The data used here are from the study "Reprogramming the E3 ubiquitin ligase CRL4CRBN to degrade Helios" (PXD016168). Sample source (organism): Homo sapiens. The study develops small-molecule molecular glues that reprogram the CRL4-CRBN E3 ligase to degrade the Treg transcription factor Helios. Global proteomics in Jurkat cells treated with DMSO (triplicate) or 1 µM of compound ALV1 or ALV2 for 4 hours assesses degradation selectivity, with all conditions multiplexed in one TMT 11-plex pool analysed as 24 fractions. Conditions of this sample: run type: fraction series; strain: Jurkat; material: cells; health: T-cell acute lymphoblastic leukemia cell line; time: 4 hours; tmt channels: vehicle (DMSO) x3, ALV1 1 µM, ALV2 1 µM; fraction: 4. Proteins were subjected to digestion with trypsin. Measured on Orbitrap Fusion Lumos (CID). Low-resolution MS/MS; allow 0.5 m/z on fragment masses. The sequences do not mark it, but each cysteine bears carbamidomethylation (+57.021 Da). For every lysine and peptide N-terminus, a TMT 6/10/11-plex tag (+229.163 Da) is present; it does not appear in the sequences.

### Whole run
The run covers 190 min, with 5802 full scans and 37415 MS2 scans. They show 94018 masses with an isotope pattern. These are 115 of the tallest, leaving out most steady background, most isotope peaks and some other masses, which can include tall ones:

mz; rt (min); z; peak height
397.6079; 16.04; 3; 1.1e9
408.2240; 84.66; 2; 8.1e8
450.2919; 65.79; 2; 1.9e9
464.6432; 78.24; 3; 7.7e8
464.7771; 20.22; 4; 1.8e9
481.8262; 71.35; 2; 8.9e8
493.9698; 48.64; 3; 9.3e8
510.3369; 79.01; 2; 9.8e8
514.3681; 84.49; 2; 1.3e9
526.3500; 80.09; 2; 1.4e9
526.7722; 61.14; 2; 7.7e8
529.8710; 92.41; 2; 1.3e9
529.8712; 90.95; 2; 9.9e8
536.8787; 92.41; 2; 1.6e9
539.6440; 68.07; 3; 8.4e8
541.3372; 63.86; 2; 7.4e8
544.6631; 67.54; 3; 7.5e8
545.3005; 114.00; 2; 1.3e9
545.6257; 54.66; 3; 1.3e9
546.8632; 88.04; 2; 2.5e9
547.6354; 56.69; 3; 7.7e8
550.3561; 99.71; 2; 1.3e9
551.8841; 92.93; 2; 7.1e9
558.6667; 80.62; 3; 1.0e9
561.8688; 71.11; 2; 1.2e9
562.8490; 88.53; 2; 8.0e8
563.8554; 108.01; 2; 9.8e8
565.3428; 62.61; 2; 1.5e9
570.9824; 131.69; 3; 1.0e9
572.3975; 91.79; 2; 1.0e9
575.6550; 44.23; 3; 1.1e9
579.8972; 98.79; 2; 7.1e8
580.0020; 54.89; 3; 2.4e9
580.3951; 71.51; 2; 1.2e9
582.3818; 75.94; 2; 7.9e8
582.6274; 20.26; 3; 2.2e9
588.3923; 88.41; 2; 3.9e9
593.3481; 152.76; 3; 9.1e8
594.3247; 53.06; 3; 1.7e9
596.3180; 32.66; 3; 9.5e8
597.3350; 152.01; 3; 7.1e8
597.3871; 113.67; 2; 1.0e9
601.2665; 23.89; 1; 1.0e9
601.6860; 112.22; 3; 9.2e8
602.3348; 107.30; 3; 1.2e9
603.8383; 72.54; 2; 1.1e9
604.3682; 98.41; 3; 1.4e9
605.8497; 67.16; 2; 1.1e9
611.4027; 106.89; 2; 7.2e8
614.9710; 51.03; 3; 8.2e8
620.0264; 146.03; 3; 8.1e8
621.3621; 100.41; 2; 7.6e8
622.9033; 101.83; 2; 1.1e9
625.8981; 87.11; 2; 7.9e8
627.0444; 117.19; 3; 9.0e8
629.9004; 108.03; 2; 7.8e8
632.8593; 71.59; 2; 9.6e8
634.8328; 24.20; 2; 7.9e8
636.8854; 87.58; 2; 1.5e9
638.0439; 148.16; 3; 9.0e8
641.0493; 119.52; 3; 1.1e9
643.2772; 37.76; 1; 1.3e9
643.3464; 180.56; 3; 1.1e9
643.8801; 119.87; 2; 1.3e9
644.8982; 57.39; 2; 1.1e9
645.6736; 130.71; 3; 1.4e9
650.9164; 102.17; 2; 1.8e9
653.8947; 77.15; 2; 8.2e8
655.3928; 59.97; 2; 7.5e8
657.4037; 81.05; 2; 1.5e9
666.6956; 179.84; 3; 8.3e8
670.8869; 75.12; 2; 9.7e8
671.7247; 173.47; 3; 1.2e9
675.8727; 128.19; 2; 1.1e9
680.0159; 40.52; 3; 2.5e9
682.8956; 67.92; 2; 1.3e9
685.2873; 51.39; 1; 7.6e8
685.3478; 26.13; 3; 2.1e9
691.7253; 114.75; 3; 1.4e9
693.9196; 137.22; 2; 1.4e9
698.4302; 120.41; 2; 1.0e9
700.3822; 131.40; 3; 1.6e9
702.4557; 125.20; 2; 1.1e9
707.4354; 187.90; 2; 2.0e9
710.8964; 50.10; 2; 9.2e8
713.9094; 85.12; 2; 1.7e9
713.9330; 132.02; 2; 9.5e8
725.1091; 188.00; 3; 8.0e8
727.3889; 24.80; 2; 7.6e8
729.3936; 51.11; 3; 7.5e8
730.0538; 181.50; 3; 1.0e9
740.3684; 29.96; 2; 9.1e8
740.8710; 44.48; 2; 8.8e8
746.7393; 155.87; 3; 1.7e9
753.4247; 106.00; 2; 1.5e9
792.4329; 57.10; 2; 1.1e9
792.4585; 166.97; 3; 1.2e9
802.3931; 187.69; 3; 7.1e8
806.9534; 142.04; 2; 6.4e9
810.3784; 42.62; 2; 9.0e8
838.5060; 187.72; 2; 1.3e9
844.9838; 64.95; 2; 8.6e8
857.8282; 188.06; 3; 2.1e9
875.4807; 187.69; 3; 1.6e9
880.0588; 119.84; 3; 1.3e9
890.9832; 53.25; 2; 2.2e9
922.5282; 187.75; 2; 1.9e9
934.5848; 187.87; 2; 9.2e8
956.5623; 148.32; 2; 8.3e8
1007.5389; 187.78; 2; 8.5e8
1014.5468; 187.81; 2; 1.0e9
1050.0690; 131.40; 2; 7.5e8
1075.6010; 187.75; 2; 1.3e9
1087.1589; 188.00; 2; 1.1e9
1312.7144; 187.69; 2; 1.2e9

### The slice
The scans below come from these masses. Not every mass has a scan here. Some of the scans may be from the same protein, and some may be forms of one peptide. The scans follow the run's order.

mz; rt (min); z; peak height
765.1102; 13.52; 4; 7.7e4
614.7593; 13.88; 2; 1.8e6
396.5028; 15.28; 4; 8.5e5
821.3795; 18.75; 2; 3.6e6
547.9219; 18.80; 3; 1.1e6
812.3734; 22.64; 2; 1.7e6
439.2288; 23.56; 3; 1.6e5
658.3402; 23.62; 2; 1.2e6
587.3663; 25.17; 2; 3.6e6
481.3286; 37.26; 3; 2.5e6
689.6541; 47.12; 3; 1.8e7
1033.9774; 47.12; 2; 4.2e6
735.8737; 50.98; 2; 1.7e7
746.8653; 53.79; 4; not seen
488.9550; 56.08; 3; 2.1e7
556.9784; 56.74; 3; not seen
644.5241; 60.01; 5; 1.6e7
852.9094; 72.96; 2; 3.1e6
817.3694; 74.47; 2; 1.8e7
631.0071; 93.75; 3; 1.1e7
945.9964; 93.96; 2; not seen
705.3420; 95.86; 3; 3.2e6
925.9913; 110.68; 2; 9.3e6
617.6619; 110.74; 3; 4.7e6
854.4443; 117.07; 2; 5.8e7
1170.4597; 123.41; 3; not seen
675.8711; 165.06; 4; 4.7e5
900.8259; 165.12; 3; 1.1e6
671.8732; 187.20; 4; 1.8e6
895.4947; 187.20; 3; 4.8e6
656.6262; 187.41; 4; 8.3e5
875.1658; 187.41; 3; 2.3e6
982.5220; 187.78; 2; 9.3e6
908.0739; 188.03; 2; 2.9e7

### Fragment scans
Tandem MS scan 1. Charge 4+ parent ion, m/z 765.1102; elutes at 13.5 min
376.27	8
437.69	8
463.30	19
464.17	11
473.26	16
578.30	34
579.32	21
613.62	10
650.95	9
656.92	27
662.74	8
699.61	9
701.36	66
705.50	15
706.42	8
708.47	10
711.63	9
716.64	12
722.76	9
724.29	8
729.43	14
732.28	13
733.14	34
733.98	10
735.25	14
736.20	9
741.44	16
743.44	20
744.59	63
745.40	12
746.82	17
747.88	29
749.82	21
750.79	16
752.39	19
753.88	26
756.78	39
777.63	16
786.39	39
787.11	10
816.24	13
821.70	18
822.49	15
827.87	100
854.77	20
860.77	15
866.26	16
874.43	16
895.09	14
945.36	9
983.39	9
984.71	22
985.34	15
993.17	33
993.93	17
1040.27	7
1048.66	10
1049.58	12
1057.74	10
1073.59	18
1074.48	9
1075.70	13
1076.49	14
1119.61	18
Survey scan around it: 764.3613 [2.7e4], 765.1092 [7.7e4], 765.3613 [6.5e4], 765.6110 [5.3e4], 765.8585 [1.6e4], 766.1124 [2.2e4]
Fragment annotation: 376.27 y1, 463.30 y2, 578.30 y3, 741.44 b6-H2O, 744.59 b13 2+, 874.43 b7, 993.17 y16 2+, 1073.59 b9, 1074.48 b9 iso1, 1075.70 b19 2+, 1076.49 y8-H2O
Peptide: TLNGGSDAQDGNQPQHNGESNEDSK
Estimated confidence: 90%
Runners-up: none found
From: PC4 and SFRS1-interacting protein (PSIP1, O75475)

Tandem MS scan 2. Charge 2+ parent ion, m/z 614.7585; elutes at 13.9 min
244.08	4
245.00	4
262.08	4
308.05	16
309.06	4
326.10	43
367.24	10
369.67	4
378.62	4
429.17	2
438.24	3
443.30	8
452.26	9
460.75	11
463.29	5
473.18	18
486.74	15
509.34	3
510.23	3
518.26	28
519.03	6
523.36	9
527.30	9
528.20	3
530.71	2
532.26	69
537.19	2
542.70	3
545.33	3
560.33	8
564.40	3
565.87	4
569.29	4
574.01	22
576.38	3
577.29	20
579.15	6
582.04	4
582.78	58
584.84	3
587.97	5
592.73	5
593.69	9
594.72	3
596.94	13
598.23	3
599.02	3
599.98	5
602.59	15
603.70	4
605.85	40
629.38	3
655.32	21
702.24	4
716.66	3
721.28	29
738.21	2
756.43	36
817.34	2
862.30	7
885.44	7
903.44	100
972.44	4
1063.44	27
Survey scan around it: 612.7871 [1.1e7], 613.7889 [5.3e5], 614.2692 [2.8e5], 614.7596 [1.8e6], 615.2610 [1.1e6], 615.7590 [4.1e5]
Fragment annotation: 308.05 y2-H2O, 326.10 y2, 367.24 b1, 452.26 b5 2+, 473.18 y3, 509.34 b2-H2O, 527.30 b2, 528.20 b2 iso1, 532.26 b6 2+, 605.85 parent-H2O 2+, 655.32 b3, 702.24 y5, 756.43 b4, 862.30 y6, 885.44 b5-H2O, 903.44 b5, 1063.44 b6
Peptide: HCQTFCM(ox)
Estimated confidence: 99%
Runners-up: none found
From: Gem-associated protein 5 (GEMIN5, Q8TEQ6)

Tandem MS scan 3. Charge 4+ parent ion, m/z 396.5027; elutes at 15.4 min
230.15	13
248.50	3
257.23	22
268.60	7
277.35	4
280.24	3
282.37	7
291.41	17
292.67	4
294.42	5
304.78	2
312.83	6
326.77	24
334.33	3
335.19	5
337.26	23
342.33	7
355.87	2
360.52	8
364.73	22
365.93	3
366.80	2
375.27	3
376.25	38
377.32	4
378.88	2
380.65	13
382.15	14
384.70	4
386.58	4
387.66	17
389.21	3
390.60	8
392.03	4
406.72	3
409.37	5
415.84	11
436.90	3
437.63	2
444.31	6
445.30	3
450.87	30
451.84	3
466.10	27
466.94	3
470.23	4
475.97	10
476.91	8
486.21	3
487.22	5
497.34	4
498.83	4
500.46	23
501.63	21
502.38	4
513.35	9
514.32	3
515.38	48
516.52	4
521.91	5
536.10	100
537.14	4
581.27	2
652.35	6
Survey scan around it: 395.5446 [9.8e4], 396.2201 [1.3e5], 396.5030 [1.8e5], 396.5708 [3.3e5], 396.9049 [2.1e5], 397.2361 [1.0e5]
Fragment annotation: 257.23 y2 2+, 376.25 y1, 377.32 y1 iso1, 500.46 b5 2+, 513.35 y2, 514.32 y2 iso1, 536.10 b6 2+
Peptide: KPSEVAHK
Estimated confidence: 99%
Runners-up: none found
From: BEN domain-containing protein 5 (BEND5, Q7L4P6)

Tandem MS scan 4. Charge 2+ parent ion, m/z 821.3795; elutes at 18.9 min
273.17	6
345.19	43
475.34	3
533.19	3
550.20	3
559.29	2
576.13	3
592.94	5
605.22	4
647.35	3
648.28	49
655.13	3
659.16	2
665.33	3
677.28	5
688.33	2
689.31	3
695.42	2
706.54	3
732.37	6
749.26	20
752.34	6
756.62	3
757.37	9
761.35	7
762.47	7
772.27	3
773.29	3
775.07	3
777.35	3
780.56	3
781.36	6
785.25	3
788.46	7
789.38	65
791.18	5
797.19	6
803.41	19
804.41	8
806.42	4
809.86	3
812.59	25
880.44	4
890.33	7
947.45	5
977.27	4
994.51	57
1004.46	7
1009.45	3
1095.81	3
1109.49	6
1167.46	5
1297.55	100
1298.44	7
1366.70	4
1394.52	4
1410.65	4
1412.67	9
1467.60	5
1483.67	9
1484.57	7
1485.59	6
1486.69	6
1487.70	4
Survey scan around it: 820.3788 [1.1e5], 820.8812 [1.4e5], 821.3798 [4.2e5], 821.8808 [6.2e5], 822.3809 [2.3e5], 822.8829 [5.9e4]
Fragment annotation: 345.19 b1, 475.34 y5, 533.19 b3, 648.28 b4, 677.28 y7-H2O, 695.42 y7, 752.34 y8, 812.59 parent-H2O 2+, 880.44 y9, 890.33 b6, 947.45 b7, 994.51 y10, 1004.46 b8, 1109.49 y11, 1167.46 b9, 1297.55 y13, 1298.44 y13 iso1, 1410.65 b12, 1467.60 b13
Peptide: DGMDNQGGYGSVGR
Estimated confidence: 99%
Runners-up: none found
From: Heterogeneous nuclear ribonucleoprotein H3 (HNRNPH3, P31942)

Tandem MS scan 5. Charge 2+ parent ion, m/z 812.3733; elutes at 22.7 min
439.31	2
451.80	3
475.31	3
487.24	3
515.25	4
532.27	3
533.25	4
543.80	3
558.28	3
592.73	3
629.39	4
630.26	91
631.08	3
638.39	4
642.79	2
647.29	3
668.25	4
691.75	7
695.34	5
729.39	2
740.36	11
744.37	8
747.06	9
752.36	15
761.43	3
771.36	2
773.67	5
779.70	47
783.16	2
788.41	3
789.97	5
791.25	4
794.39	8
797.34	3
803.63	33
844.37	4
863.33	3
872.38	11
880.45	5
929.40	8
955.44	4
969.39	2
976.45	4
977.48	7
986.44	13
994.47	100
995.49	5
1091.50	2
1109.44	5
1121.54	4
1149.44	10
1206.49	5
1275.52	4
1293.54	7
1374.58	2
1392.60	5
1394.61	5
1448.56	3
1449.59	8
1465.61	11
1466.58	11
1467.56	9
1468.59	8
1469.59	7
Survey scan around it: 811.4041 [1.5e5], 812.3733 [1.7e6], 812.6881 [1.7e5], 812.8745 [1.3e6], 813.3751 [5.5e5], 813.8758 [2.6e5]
Against scan 4, this peptide measures about 18.01 Da lighter. The peaks in common include that scan's y5, y7, y8, y9, y10 and y11. Moved by the same mass: that scan's b3 to 515.25, b4 to 630.26, b6 to 872.38, b7 to 929.40, b8 to 986.44.
Fragment annotation: 475.31 y5, 487.24 a3, 515.25 b3, 630.26 b4, 631.08 b4 iso1, 638.39 y6, 695.34 y7, 744.37 b5, 752.36 y8, 803.63 parent-H2O 2+, 844.37 a6, 863.33 y9-NH3, 872.38 b6, 880.45 y9, 929.40 b7, 969.39 b8-NH3, 976.45 y10-H2O, 977.48 y10-NH3, 986.44 b8, 994.47 y10, 995.49 y10 iso1, 1091.50 y11-H2O, 1109.44 y11, 1149.44 b9, 1206.49 b10, 1275.52 b11-H2O, 1293.54 b11, 1374.58 b12-H2O, 1392.60 b12, 1449.59 b13
Peptide: D(-h2o)GMDNQGGYGSVGR
Estimated confidence: 70%
Runners-up: DGMD(-h2o)NQGGYGSVGR (20%); other (10%)
From: Heterogeneous nuclear ribonucleoprotein H3 (HNRNPH3, P31942)

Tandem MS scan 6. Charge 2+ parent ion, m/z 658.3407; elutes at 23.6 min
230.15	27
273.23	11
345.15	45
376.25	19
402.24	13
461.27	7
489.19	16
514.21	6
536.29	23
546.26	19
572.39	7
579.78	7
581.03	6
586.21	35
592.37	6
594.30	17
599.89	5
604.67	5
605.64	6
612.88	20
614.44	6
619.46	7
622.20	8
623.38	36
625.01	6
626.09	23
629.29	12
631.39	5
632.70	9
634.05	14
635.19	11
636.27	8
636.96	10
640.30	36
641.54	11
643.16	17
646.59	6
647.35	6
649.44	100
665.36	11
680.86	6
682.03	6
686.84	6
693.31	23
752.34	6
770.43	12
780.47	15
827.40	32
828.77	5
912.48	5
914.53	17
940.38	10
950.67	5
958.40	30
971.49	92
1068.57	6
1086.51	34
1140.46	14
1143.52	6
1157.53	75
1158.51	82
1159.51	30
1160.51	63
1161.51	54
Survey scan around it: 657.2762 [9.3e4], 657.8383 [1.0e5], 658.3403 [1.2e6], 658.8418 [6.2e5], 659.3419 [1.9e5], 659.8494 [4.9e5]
Fragment annotation: 345.15 b1, 376.25 y1, 402.24 b2, 461.27 a3, 489.19 b3, 536.29 y2, 546.26 b4, 623.38 y3, 649.44 parent-H2O 2+, 665.36 a5, 693.31 b5, 770.43 y4, 780.47 b6, 827.40 y5, 912.48 a7, 914.53 y6, 940.38 b7, 971.49 y7
Peptide: DGSGFSCK
Estimated confidence: 99%
Runners-up: none found
From: DmX-like protein 2 (DMXL2, Q8TDJ6)

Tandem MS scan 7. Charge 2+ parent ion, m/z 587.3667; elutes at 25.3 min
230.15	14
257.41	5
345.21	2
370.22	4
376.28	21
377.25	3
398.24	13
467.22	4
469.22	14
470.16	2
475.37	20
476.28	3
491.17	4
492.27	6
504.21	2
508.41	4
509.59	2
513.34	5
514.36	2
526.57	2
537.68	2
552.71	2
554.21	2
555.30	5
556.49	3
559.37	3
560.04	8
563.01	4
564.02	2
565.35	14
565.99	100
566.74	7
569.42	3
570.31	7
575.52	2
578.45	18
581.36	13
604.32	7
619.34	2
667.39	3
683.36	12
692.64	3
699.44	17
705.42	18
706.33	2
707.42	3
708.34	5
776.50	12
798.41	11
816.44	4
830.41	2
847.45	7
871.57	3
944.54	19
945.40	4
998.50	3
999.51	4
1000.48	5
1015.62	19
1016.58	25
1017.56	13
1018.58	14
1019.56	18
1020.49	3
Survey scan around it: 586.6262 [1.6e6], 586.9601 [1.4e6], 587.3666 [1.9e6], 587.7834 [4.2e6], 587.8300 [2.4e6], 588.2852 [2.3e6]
Fragment annotation: 370.22 a2, 376.28 y1, 377.25 y1 iso1, 398.24 b2, 469.22 b3, 470.16 b3 iso1, 475.37 y2, 476.28 y2 iso1, 570.31 b4, 578.45 parent-H2O 2+, 604.32 y3, 699.44 b5, 705.42 y4, 706.33 y4 iso1, 776.50 y5, 798.41 b6, 847.45 y6
Peptide: PAATEVK
Estimated confidence: 99%
Runners-up: none found
From: PC4 and SFRS1-interacting protein (PSIP1, O75475)

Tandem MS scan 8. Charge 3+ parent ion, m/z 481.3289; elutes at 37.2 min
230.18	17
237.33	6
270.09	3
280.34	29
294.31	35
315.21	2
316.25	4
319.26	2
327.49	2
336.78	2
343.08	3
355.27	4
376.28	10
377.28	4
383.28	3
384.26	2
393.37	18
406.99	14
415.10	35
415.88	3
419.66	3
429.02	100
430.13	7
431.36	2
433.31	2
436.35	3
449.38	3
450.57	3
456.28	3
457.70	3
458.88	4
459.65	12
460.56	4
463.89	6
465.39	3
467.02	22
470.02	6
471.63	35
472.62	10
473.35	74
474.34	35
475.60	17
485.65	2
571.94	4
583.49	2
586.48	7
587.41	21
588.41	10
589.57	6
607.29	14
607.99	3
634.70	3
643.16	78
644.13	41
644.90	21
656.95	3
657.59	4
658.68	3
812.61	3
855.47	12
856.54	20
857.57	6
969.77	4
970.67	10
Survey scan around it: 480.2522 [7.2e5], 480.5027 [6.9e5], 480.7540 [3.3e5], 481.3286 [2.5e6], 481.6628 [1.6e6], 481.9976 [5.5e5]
Fragment annotation: 294.31 b1 2+, 376.28 y1, 393.37 b3 2+, 429.02 b4 2+, 456.28 y2-NH3, 473.35 y2, 475.60 parent-H2O 3+, 586.48 y3, 587.41 b1, 588.41 b1 iso1, 657.59 y4, 855.47 y6, 856.54 b4, 857.57 b4 iso1, 969.77 b5
Peptide: KPTAIPK
Estimated confidence: 99%
Runners-up: none found
From: CD99 antigen (CD99, P14209)

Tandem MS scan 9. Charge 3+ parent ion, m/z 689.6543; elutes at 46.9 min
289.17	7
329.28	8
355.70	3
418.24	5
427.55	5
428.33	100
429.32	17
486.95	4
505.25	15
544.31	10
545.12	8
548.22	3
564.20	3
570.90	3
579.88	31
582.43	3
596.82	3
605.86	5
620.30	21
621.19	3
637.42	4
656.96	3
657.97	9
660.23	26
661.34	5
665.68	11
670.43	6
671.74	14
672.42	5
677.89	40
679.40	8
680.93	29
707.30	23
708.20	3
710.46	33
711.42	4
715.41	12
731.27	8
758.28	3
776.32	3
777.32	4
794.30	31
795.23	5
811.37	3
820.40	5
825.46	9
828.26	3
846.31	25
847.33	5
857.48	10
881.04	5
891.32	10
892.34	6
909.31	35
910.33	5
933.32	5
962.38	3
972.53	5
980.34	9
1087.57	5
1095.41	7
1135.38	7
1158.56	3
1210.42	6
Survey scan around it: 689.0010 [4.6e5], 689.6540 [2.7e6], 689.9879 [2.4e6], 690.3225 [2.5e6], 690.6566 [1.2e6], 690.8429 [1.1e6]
Fragment annotation: 289.17 y2, 329.28 b1, 418.24 y3, 428.33 b2, 429.32 b2 iso1, 505.25 y4, 544.31 b8 2+, 548.22 y10 2+, 579.88 b9 2+, 582.43 b4, 605.86 y11 2+, 620.30 y5, 621.19 y5 iso1, 637.42 b10 2+, 671.74 b11-H2O 2+, 679.40 y12 2+, 680.93 b11 2+, 707.30 y6, 708.20 y6 iso1, 710.46 b5, 711.42 b5 iso1, 715.41 b12-H2O 2+, 776.32 y7-H2O, 777.32 y7-NH3, 794.30 y7, 795.23 y7 iso1, 820.40 y15 2+, 825.46 b14 2+, 857.48 b6, 891.32 y8-H2O, 909.31 y8, 910.33 y8 iso1, 962.38 y9-H2O, 972.53 b7, 980.34 y9, 1087.57 b8, 1095.41 y10, 1158.56 b9, 1210.42 y11
Peptide: VVPGQFDDADSSDSENR
Estimated confidence: 99%
Runners-up: none found
From: Serine/threonine-protein kinase RIO1 (RIOK1, Q9BRS2)

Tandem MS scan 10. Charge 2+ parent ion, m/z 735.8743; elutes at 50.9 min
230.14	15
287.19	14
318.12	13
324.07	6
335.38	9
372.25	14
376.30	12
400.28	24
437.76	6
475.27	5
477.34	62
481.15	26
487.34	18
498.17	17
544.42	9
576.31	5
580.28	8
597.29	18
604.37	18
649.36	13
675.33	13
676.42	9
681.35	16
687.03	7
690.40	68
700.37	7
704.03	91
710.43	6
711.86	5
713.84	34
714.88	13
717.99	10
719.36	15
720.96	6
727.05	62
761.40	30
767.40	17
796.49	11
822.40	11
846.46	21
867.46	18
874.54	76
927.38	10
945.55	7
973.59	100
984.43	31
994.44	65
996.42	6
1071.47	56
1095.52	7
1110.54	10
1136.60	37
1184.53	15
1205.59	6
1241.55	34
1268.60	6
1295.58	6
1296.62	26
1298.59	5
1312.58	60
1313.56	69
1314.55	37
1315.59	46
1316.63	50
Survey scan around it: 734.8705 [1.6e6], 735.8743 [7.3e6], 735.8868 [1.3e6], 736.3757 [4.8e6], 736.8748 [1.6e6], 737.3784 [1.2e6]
Fragment annotation: 287.19 b1, 318.12 y2-NH3, 372.25 a2, 400.28 b2, 481.15 y3-NH3, 487.34 b3, 498.17 y3, 544.42 b4, 580.28 y4-NH3, 597.29 y4, 710.43 y5, 727.05 parent-H2O 2+, 761.40 b6, 767.40 y6, 846.46 a7, 874.54 b7, 927.38 y7, 945.55 a8, 973.59 b8, 984.43 y8, 1071.47 y9, 1136.60 b9, 1184.53 y10, 1268.60 a10, 1296.62 b10
Peptide: GLSGCGIVYCR
Estimated confidence: 99%
Runners-up: none found
From: ATP-dependent DNA helicase Q5 (RECQL5, O94762)

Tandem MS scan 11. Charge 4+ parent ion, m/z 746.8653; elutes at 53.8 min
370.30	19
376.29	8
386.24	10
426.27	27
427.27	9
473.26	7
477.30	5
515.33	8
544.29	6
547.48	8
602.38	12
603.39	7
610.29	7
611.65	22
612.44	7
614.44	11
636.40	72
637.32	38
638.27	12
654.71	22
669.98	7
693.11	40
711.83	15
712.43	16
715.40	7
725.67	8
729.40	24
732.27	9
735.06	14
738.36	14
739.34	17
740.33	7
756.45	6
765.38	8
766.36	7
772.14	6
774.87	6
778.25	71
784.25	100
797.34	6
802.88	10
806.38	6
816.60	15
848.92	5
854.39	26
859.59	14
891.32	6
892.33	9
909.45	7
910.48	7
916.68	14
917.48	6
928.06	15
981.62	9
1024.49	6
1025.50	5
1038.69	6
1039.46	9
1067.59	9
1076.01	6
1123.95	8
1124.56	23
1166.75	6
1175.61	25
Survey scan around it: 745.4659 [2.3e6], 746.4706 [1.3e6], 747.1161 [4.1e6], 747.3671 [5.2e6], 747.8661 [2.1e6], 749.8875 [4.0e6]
Fragment annotation: 370.30 b5 2+, 426.27 y4, 427.27 y4 iso1, 473.26 b3, 610.29 b4, 611.65 b15 3+, 636.40 y6, 637.32 y6 iso1, 693.11 b17 3+, 711.83 b18 3+, 739.34 b5, 740.33 b5 iso1, 765.38 y7, 802.88 b13 2+, 909.45 y9, 916.68 b15 2+, 1024.49 y10, 1038.69 b17 2+, 1123.95 y21 2+
Peptide: GGEHEPPSRPCGLLDEDGSEPLPGPR
Estimated confidence: 90%
Runners-up: none found
From: ATP-dependent DNA helicase Q5 (RECQL5, O94762)

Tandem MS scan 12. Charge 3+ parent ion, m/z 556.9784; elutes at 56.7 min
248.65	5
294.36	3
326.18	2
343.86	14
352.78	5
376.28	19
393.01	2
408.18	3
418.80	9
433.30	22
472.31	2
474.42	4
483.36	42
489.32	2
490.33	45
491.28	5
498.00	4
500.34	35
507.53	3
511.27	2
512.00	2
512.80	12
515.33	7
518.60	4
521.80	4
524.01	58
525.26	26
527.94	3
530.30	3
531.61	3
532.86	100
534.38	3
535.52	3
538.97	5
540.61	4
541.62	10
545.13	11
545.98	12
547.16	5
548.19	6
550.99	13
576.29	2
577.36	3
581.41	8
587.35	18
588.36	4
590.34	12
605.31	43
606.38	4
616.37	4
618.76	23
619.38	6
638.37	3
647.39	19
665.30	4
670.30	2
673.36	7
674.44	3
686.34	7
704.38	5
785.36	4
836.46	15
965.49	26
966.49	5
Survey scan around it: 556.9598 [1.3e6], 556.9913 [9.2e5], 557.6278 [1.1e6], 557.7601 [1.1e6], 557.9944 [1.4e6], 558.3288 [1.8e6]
Fragment annotation: 376.28 y1, 418.80 b6 2+, 433.30 y2, 472.31 y3-H2O, 483.36 b7 2+, 490.33 y3, 491.28 y3 iso1, 515.33 b3, 524.01 b8-H2O 2+, 532.86 b8 2+, 550.99 parent-H2O 3+, 587.35 y4-H2O, 590.34 b9 2+, 605.31 y4, 606.38 y4 iso1, 616.37 b4, 618.76 b10 2+, 647.39 b11 2+, 673.36 b5, 674.44 b5 iso1, 704.38 y5, 836.46 b6, 965.49 b7, 966.49 b7 iso1
Peptide: TLATGYEVDGGK
Estimated confidence: 99%
Runners-up: none found
From: DmX-like protein 2 (DMXL2, Q8TDJ6)

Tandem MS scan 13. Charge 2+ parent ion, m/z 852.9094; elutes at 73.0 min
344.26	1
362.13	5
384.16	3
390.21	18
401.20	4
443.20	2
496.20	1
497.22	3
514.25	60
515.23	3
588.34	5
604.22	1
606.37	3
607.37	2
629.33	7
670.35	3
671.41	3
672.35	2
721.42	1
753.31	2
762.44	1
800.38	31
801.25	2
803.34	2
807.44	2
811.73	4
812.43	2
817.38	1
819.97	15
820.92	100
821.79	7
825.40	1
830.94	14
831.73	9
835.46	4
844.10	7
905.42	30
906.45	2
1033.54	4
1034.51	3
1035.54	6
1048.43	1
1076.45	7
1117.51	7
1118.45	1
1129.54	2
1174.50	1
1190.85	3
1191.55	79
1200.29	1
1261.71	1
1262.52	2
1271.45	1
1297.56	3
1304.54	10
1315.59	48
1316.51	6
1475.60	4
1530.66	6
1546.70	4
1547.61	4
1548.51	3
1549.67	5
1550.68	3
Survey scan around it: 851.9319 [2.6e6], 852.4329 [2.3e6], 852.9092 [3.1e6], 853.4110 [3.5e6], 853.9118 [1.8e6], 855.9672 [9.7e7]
Fragment annotation: 362.13 a1, 384.16 y3-NH3, 390.21 b1, 401.20 y3, 497.22 y4-NH3, 514.25 y4, 515.23 y4 iso1, 588.34 b3, 629.33 y5, 800.38 b5, 801.25 b5 iso1, 844.10 parent-H2O 2+, 905.42 y7, 906.45 y7 iso1, 1076.45 b7, 1117.51 y9, 1118.45 y9 iso1, 1191.55 b8, 1297.56 y11-H2O, 1304.54 b9, 1315.59 y11, 1316.51 y11 iso1, 1530.66 b11
Peptide: CPTPDFEDLPER
Estimated confidence: 99%
Runners-up: none found
From: Protein FAM161A (FAM161A, Q3B820)

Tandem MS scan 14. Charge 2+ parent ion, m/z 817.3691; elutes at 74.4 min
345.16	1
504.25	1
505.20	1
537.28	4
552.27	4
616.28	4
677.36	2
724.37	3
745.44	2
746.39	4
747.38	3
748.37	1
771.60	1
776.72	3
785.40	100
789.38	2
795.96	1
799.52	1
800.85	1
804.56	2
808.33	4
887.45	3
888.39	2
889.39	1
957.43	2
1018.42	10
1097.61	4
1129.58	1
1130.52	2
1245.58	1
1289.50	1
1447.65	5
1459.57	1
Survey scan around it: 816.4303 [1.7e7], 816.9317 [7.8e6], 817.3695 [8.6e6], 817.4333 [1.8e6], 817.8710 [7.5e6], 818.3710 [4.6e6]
Fragment annotation: 345.16 b1, 616.28 y4, 789.38 b5, 808.33 parent-H2O 2+, 1018.42 b7, 1459.57 b10
Peptide: DCANVNDFFM(ox)R
Estimated confidence: 90%
Runners-up: none found
From: Serine/threonine-protein kinase RIO1 (RIOK1, Q9BRS2)

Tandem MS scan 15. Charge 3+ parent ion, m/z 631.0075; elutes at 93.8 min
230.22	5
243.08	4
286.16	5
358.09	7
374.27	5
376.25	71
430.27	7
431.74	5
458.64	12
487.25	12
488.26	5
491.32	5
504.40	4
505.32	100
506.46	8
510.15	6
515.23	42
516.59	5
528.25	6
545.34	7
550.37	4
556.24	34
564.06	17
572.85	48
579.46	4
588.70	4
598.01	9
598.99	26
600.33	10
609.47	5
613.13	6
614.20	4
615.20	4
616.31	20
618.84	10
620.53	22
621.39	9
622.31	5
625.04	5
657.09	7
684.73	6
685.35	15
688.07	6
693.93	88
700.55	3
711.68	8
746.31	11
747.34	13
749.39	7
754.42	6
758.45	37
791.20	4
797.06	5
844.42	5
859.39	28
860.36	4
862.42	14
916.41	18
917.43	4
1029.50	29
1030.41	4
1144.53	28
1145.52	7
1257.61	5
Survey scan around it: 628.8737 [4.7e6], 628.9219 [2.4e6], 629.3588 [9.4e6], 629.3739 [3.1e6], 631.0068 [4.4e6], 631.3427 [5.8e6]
Fragment annotation: 376.25 y1, 430.27 b6 2+, 431.74 y5 2+, 458.64 b7 2+, 487.25 y2-H2O, 505.32 y2, 506.46 y2 iso1, 515.23 b8 2+, 545.34 b3, 572.85 b9 2+, 616.31 y3-H2O, 620.53 b10-H2O 2+, 693.93 b11 2+, 746.31 b5, 747.34 y4, 749.39 b12-H2O 2+, 758.45 b12 2+, 844.42 y5-H2O, 859.39 b6, 860.36 b6 iso1, 862.42 y5, 916.41 b7, 917.43 b7 iso1, 1029.50 b8, 1030.41 b8 iso1, 1144.53 b9, 1257.61 b10
Peptide: EGESNLGLDLEEK
Estimated confidence: 99%
Runners-up: none found
From: Small integral membrane protein 24 (SMIM24, O75264)

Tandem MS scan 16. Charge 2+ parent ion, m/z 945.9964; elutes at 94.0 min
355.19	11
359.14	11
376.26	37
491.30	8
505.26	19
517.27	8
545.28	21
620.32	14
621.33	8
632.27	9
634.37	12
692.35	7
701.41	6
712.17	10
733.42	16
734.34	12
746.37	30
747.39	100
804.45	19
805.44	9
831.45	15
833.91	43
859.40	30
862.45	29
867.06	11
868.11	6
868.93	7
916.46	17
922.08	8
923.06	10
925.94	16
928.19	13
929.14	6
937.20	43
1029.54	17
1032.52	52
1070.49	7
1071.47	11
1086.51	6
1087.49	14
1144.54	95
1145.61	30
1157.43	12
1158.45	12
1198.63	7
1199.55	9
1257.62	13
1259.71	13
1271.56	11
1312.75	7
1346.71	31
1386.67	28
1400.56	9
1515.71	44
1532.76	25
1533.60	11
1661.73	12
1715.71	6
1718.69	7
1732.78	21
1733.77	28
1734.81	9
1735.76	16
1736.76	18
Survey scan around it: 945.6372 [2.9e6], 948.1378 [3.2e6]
The same neutral mass as scan 15, in a different charge state and at about the same time. Shared peaks include that scan's b7, b8, b9, b10, y1, y2, y4 and y5.
Fragment annotation: 359.14 b1, 376.26 y1, 505.26 y2, 517.27 a3, 545.28 b3, 632.27 b4, 634.37 y3, 746.37 b5, 747.39 y4, 831.45 a6, 859.40 b6, 862.45 y5, 916.46 b7, 937.20 parent-H2O 2+, 1029.54 b8, 1032.52 y7, 1144.54 b9, 1145.61 y8, 1257.62 b10, 1259.71 y9, 1346.71 y10, 1386.67 b11, 1515.71 b12, 1532.76 y12, 1533.60 y12 iso1
Peptide: EGESNLGLDLEEK
Estimated confidence: 90%
Runners-up: none found
From: Small integral membrane protein 24 (SMIM24, O75264)

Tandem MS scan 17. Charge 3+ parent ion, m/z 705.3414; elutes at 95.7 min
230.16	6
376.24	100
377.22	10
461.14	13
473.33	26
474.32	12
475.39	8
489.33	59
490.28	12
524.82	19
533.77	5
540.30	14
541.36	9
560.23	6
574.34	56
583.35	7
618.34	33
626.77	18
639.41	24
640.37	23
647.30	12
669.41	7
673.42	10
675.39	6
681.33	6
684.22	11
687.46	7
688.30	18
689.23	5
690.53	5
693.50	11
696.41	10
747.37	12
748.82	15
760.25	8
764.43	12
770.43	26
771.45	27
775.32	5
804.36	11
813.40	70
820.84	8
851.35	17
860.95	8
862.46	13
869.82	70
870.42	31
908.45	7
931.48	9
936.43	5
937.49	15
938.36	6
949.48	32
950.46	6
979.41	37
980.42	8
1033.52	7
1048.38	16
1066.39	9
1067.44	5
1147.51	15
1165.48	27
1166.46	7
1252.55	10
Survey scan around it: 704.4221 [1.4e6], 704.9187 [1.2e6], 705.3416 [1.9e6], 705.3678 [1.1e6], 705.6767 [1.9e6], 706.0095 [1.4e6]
Fragment annotation: 376.24 y1, 377.22 y1 iso1, 489.33 y2, 524.82 y7 2+ or b8-H2O 2+, 533.77 b8 2+, 560.23 b2, 574.34 b9-H2O 2+, 583.35 b9 2+, 618.34 y3, 626.77 b10 2+, 675.39 b11-H2O 2+, 684.22 b11 2+, 688.30 b4, 689.23 b4 iso1, 747.37 y4, 748.82 b12 2+, 764.43 b13-H3PO4 2+, 804.36 b13-H2O 2+, 813.40 b13 2+, 820.84 b14-H3PO4 2+, 851.35 b5, 860.95 b14-H2O 2+, 862.46 y5, 869.82 b14 2+, 908.45 b6, 931.48 y6-H2O, 949.48 y6, 950.46 y6 iso1, 979.41 b7, 980.42 b7 iso1, 1048.38 b8-H2O, 1066.39 b8, 1147.51 b9-H2O, 1165.48 b9, 1166.46 b9 iso1, 1252.55 b10
Peptide: YS(ph)GAYGASVSDEELK
Estimated confidence: 60%
Runners-up: Y(ph)SGAYGASVSDEELK (35%)
From: MICOS complex subunit MIC19 (CHCHD3, Q9NX63)

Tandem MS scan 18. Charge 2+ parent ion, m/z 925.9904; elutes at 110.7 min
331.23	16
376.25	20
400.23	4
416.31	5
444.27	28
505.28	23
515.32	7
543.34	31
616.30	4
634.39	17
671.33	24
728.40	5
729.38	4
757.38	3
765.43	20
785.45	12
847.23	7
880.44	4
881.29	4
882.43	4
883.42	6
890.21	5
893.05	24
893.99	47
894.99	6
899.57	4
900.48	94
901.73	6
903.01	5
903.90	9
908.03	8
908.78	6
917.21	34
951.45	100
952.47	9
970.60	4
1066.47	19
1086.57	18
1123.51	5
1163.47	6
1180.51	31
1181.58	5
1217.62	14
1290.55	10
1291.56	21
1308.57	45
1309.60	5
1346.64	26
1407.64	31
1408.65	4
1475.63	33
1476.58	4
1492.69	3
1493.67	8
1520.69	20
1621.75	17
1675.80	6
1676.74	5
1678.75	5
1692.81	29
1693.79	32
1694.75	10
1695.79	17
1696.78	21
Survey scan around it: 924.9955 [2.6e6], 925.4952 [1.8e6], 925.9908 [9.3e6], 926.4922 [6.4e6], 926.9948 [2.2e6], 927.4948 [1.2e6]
Fragment annotation: 331.23 b1, 376.25 y1, 416.31 a2, 444.27 b2, 505.28 y2, 515.32 a3, 543.34 b3, 616.30 y3-H2O, 634.39 y3, 671.33 b4, 757.38 a5, 765.43 y4, 785.45 b5, 883.42 b6-NH3, 900.48 b6, 917.21 parent-H2O 2+, 951.45 y5, 952.47 y5 iso1, 1066.47 y6, 1086.57 b7, 1163.47 y7-NH3, 1180.51 y7, 1181.58 y7 iso1, 1217.62 b8, 1290.55 y8-H2O, 1291.56 y8-NH3, 1308.57 y8, 1309.60 y8 iso1, 1346.64 b9, 1407.64 y9, 1408.65 y9 iso1, 1475.63 b10, 1476.58 b10 iso1, 1520.69 y10
Peptide: TLVQNDWMEEK
Estimated confidence: 99%
Runners-up: none found
From: ATP-dependent DNA helicase Q5 (RECQL5, O94762)

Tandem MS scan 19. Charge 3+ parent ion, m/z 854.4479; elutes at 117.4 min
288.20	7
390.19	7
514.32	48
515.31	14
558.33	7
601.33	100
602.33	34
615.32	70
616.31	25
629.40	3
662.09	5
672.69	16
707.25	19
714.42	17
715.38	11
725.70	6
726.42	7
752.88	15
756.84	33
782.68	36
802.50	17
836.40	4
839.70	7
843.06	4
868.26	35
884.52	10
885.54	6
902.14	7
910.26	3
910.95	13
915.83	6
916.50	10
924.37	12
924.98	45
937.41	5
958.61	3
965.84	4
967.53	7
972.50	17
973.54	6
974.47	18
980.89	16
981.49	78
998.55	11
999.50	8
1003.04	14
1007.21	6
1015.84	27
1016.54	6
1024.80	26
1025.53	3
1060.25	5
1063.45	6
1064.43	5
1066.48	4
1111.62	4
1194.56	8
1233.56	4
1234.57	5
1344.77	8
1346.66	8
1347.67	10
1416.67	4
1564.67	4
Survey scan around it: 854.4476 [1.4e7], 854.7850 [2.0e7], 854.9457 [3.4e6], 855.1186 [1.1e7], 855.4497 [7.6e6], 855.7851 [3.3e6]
Fragment annotation: 288.20 y2, 390.19 b1, 514.32 y4, 515.31 y4 iso1, 601.33 y5, 602.33 y5 iso1, 615.32 b3, 616.31 b3 iso1, 714.42 y6, 782.68 b11 2+, 868.26 b13 2+, 884.52 y8, 885.54 y8 iso1, 916.50 y16-H2O 2+, 924.37 b14 2+, 937.41 b6, 972.50 b15-H2O 2+ or b15-NH3 2+, 974.47 y17 2+, 981.49 b15 2+, 998.55 y9, 999.50 y9 iso1, 1024.80 b16 2+, 1066.48 b7, 1111.62 y10, 1194.56 b8
Peptide: CPQPPQEQQQLNGLISPELR
Estimated confidence: 99%
Runners-up: none found
From: N-alpha-acetyltransferase 30 (NAA30, Q147X3)

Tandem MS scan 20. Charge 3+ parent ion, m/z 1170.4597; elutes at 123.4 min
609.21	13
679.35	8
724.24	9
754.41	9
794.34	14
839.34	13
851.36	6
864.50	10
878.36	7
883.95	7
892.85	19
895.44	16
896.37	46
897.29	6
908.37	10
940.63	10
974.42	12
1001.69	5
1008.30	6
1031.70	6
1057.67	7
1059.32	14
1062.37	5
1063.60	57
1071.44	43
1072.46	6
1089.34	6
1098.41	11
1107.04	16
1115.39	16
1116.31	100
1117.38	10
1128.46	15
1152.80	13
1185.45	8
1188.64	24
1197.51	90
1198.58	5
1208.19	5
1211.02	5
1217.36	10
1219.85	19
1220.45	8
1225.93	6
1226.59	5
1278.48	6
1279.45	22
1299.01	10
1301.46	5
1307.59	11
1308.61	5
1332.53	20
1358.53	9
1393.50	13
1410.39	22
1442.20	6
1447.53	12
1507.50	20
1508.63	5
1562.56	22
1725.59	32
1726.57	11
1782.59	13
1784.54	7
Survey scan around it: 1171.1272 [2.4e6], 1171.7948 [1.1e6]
Fragment annotation: 609.21 y5, 679.35 b5, 724.24 y6, 754.41 y13 2+, 794.34 b6, 839.34 y7, 851.36 b7, 864.50 y15 2+, 878.36 y8-H2O, 883.95 y16-H2O 2+, 892.85 y16 2+, 896.37 y8, 897.29 y8 iso1, 908.37 b8, 974.42 y17 2+, 1059.32 y9, 1071.44 b9, 1072.46 b9 iso1, 1089.34 y19 2+, 1098.41 y10-H2O, 1107.04 b20-H2O 2+, 1116.31 y10, 1117.38 y10 iso1, 1128.46 b10, 1185.45 b11, 1188.64 b21-H2O 2+, 1197.51 b21 2+, 1211.02 y22-H2O 2+, 1219.85 y22 2+, 1225.93 b22 2+, 1279.45 y11, 1301.46 y23 2+, 1307.59 b23 2+, 1332.53 b12, 1358.53 y25 2+, 1393.50 y12, 1442.20 b26-H2O 2+, 1447.53 b13, 1507.50 y13, 1508.63 y13 iso1, 1562.56 b14, 1725.59 b15, 1726.57 b15 iso1, 1782.59 b16, 1784.54 y16
Peptide: GGDGYDGGYGGFDDYGGYNNYGYGN(deam)DGFDDR
Estimated confidence: 95%
Runners-up: none found
From: Heterogeneous nuclear ribonucleoprotein H3 (HNRNPH3, P31942)

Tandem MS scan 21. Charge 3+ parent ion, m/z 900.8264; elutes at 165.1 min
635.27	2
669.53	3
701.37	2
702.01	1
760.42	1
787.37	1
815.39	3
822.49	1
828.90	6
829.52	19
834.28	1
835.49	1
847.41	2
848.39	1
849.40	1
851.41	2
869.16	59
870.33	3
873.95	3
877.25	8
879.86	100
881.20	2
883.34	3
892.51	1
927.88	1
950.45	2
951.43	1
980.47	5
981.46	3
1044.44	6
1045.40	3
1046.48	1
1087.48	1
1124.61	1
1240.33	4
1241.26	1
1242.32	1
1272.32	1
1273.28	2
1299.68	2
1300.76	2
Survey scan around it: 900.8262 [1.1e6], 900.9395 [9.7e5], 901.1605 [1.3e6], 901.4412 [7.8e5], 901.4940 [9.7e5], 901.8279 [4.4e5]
Fragment annotation: 828.90 b11 2+, 1044.44 y9, 1045.40 y9 iso1
Peptide: CGSLLSPLLEKPPPSWSAM(ox)R
Estimated confidence: 90%
Runners-up: none found
From: DNA-directed RNA polymerase I subunit RPA2 (POLR1B, Q9H9Y6)

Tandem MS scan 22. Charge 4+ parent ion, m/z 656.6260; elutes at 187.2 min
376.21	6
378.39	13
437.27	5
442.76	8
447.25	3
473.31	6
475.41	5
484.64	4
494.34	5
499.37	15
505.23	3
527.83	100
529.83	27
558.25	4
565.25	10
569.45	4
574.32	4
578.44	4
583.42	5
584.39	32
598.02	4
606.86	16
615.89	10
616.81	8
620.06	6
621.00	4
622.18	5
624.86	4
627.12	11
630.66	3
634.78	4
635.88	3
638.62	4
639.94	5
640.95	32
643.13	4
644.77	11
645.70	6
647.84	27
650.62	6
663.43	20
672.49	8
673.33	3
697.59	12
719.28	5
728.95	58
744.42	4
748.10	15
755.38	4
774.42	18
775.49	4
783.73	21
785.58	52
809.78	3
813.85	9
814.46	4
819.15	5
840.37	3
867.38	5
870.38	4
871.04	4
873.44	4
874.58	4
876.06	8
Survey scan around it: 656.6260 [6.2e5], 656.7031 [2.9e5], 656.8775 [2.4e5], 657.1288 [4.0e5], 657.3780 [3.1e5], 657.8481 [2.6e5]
Fragment annotation: 376.21 y1, 378.39 y4 2+, 442.76 y5 2+, 499.37 y6 2+ or y11 3+, 527.83 y7 2+, 558.25 b3, 584.39 y14 3+ or y8 2+, 606.86 b10-H2O 2+, 615.89 b10 2+, 640.95 y9 2+, 663.43 b11-H2O 2+, 697.59 y10 2+, 728.95 b12 2+, 748.10 y11 2+, 755.38 y4, 774.42 b5, 775.49 b5 iso1, 783.73 y12 2+, 785.58 b13 2+, 813.85 b14 2+, 873.44 b6, 876.06 y14 2+
Peptide: TNISEVNAATLLLGIENQHK
Estimated confidence: 99%
Runners-up: none found
From: Abnormal spindle-like microcephaly-associated protein (ASPM, Q8IZT6)

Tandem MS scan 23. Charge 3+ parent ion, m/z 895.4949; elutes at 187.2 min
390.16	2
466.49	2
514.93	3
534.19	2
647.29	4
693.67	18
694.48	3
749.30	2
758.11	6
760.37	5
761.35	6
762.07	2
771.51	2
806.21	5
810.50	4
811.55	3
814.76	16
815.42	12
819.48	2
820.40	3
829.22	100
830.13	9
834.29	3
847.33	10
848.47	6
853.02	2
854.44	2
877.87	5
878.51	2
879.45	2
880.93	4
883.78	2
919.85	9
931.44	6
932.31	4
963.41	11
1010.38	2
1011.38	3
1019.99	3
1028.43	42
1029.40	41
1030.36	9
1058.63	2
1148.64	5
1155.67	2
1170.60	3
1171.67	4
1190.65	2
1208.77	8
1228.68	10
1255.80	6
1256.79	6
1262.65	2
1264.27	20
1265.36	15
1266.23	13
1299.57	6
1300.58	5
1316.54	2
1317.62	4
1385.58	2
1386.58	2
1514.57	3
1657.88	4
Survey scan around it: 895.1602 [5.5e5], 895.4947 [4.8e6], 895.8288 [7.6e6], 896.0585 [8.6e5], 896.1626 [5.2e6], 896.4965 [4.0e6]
Fragment annotation: 390.16 b1, 534.19 b3, 647.29 b4, 693.67 y10 2+, 758.11 y11 2+, 760.37 b5, 814.76 y12 2+, 829.22 b11 2+, 834.29 y7, 847.33 b6, 848.47 b6 iso1, 919.85 y14 2+, 931.44 y8, 932.31 y8 iso1, 963.41 y15 2+, 1028.43 y9, 1170.60 b9, 1255.80 b19 2+, 1299.57 b10, 1300.58 b10 iso1, 1385.58 y10, 1386.58 y10 iso1, 1514.57 y11
Peptide: CGSLLSPLLEKPPPSWSAMR
Estimated confidence: 99%
Runners-up: none found
From: DNA-directed RNA polymerase I subunit RPA2 (POLR1B, Q9H9Y6)

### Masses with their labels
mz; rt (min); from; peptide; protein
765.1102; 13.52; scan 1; TLNGGSDAQDGNQPQHNGESNEDSK; PSIP1
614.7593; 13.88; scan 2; HCQTFCM(ox); GEMIN5
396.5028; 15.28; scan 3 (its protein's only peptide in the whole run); KPSEVAHK; BEND5 (rests on one peptide)
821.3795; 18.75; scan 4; DGMDNQGGYGSVGR; HNRNPH3
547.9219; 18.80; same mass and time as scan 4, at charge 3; DGMDNQGGYGSVGR; HNRNPH3
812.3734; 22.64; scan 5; D(-h2o)GMDNQGGYGSVGR (site uncertain); HNRNPH3
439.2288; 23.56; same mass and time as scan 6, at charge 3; DGSGFSCK; DMXL2
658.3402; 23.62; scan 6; DGSGFSCK; DMXL2
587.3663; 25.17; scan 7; PAATEVK; PSIP1
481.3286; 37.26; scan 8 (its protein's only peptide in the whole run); KPTAIPK; CD99 (rests on one peptide)
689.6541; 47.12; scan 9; VVPGQFDDADSSDSENR; RIOK1
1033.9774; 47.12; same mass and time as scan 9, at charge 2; VVPGQFDDADSSDSENR; RIOK1
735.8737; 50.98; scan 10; GLSGCGIVYCR; RECQL5
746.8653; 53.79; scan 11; GGEHEPPSRPCGLLDEDGSEPLPGPR; RECQL5
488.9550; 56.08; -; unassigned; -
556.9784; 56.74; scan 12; TLATGYEVDGGK; DMXL2
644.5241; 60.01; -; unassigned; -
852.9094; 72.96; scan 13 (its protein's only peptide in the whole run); CPTPDFEDLPER; FAM161A (rests on one peptide)
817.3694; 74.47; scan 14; DCANVNDFFM(ox)R; RIOK1
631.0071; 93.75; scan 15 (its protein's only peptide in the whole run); EGESNLGLDLEEK; SMIM24 (rests on one peptide)
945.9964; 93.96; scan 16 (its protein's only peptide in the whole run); EGESNLGLDLEEK; SMIM24 (rests on one peptide)
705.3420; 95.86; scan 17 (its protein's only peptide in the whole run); YS(ph)GAYGASVSDEELK (site uncertain); CHCHD3 (rests on one peptide)
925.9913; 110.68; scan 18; TLVQNDWMEEK; RECQL5
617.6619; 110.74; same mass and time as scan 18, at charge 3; TLVQNDWMEEK; RECQL5
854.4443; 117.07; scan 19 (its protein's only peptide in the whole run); CPQPPQEQQQLNGLISPELR; NAA30 (rests on one peptide)
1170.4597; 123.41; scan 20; GGDGYDGGYGGFDDYGGYNNYGYGN(deam)DGFDDR; HNRNPH3
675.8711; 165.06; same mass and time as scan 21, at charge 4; CGSLLSPLLEKPPPSWSAM(ox)R; POLR1B
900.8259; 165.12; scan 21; CGSLLSPLLEKPPPSWSAM(ox)R; POLR1B
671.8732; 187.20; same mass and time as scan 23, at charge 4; CGSLLSPLLEKPPPSWSAMR; POLR1B
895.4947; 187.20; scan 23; CGSLLSPLLEKPPPSWSAMR; POLR1B
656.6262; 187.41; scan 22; TNISEVNAATLLLGIENQHK; ASPM
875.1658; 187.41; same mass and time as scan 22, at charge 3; TNISEVNAATLLLGIENQHK; ASPM
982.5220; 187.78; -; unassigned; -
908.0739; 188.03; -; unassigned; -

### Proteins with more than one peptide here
- Scans 1 and 7: 2 peptides of PC4 and SFRS1-interacting protein (PSIP1, O75475). These scans cover residues 183-189 and 477-501 of its 530 residues.
- Scans 4, 5 and 20: 2 peptides of Heterogeneous nuclear ribonucleoprotein H3 (HNRNPH3, P31942). These scans cover residues 139-169 and 288-301 of its 346 residues.
- Scans 6 and 12: 2 peptides of DmX-like protein 2 (DMXL2, Q8TDJ6). These scans cover residues 1782-1789 and 2057-2068 of its 3036 residues.
- Scans 9 and 14: 2 peptides of Serine/threonine-protein kinase RIO1 (RIOK1, Q9BRS2). These scans cover residues 11-27 and 360-370 of its 568 residues.
- Scans 10, 11 and 18: 3 peptides of ATP-dependent DNA helicase Q5 (RECQL5, O94762). These scans cover residues 257-267, 299-309 and 688-713 of its 991 residues.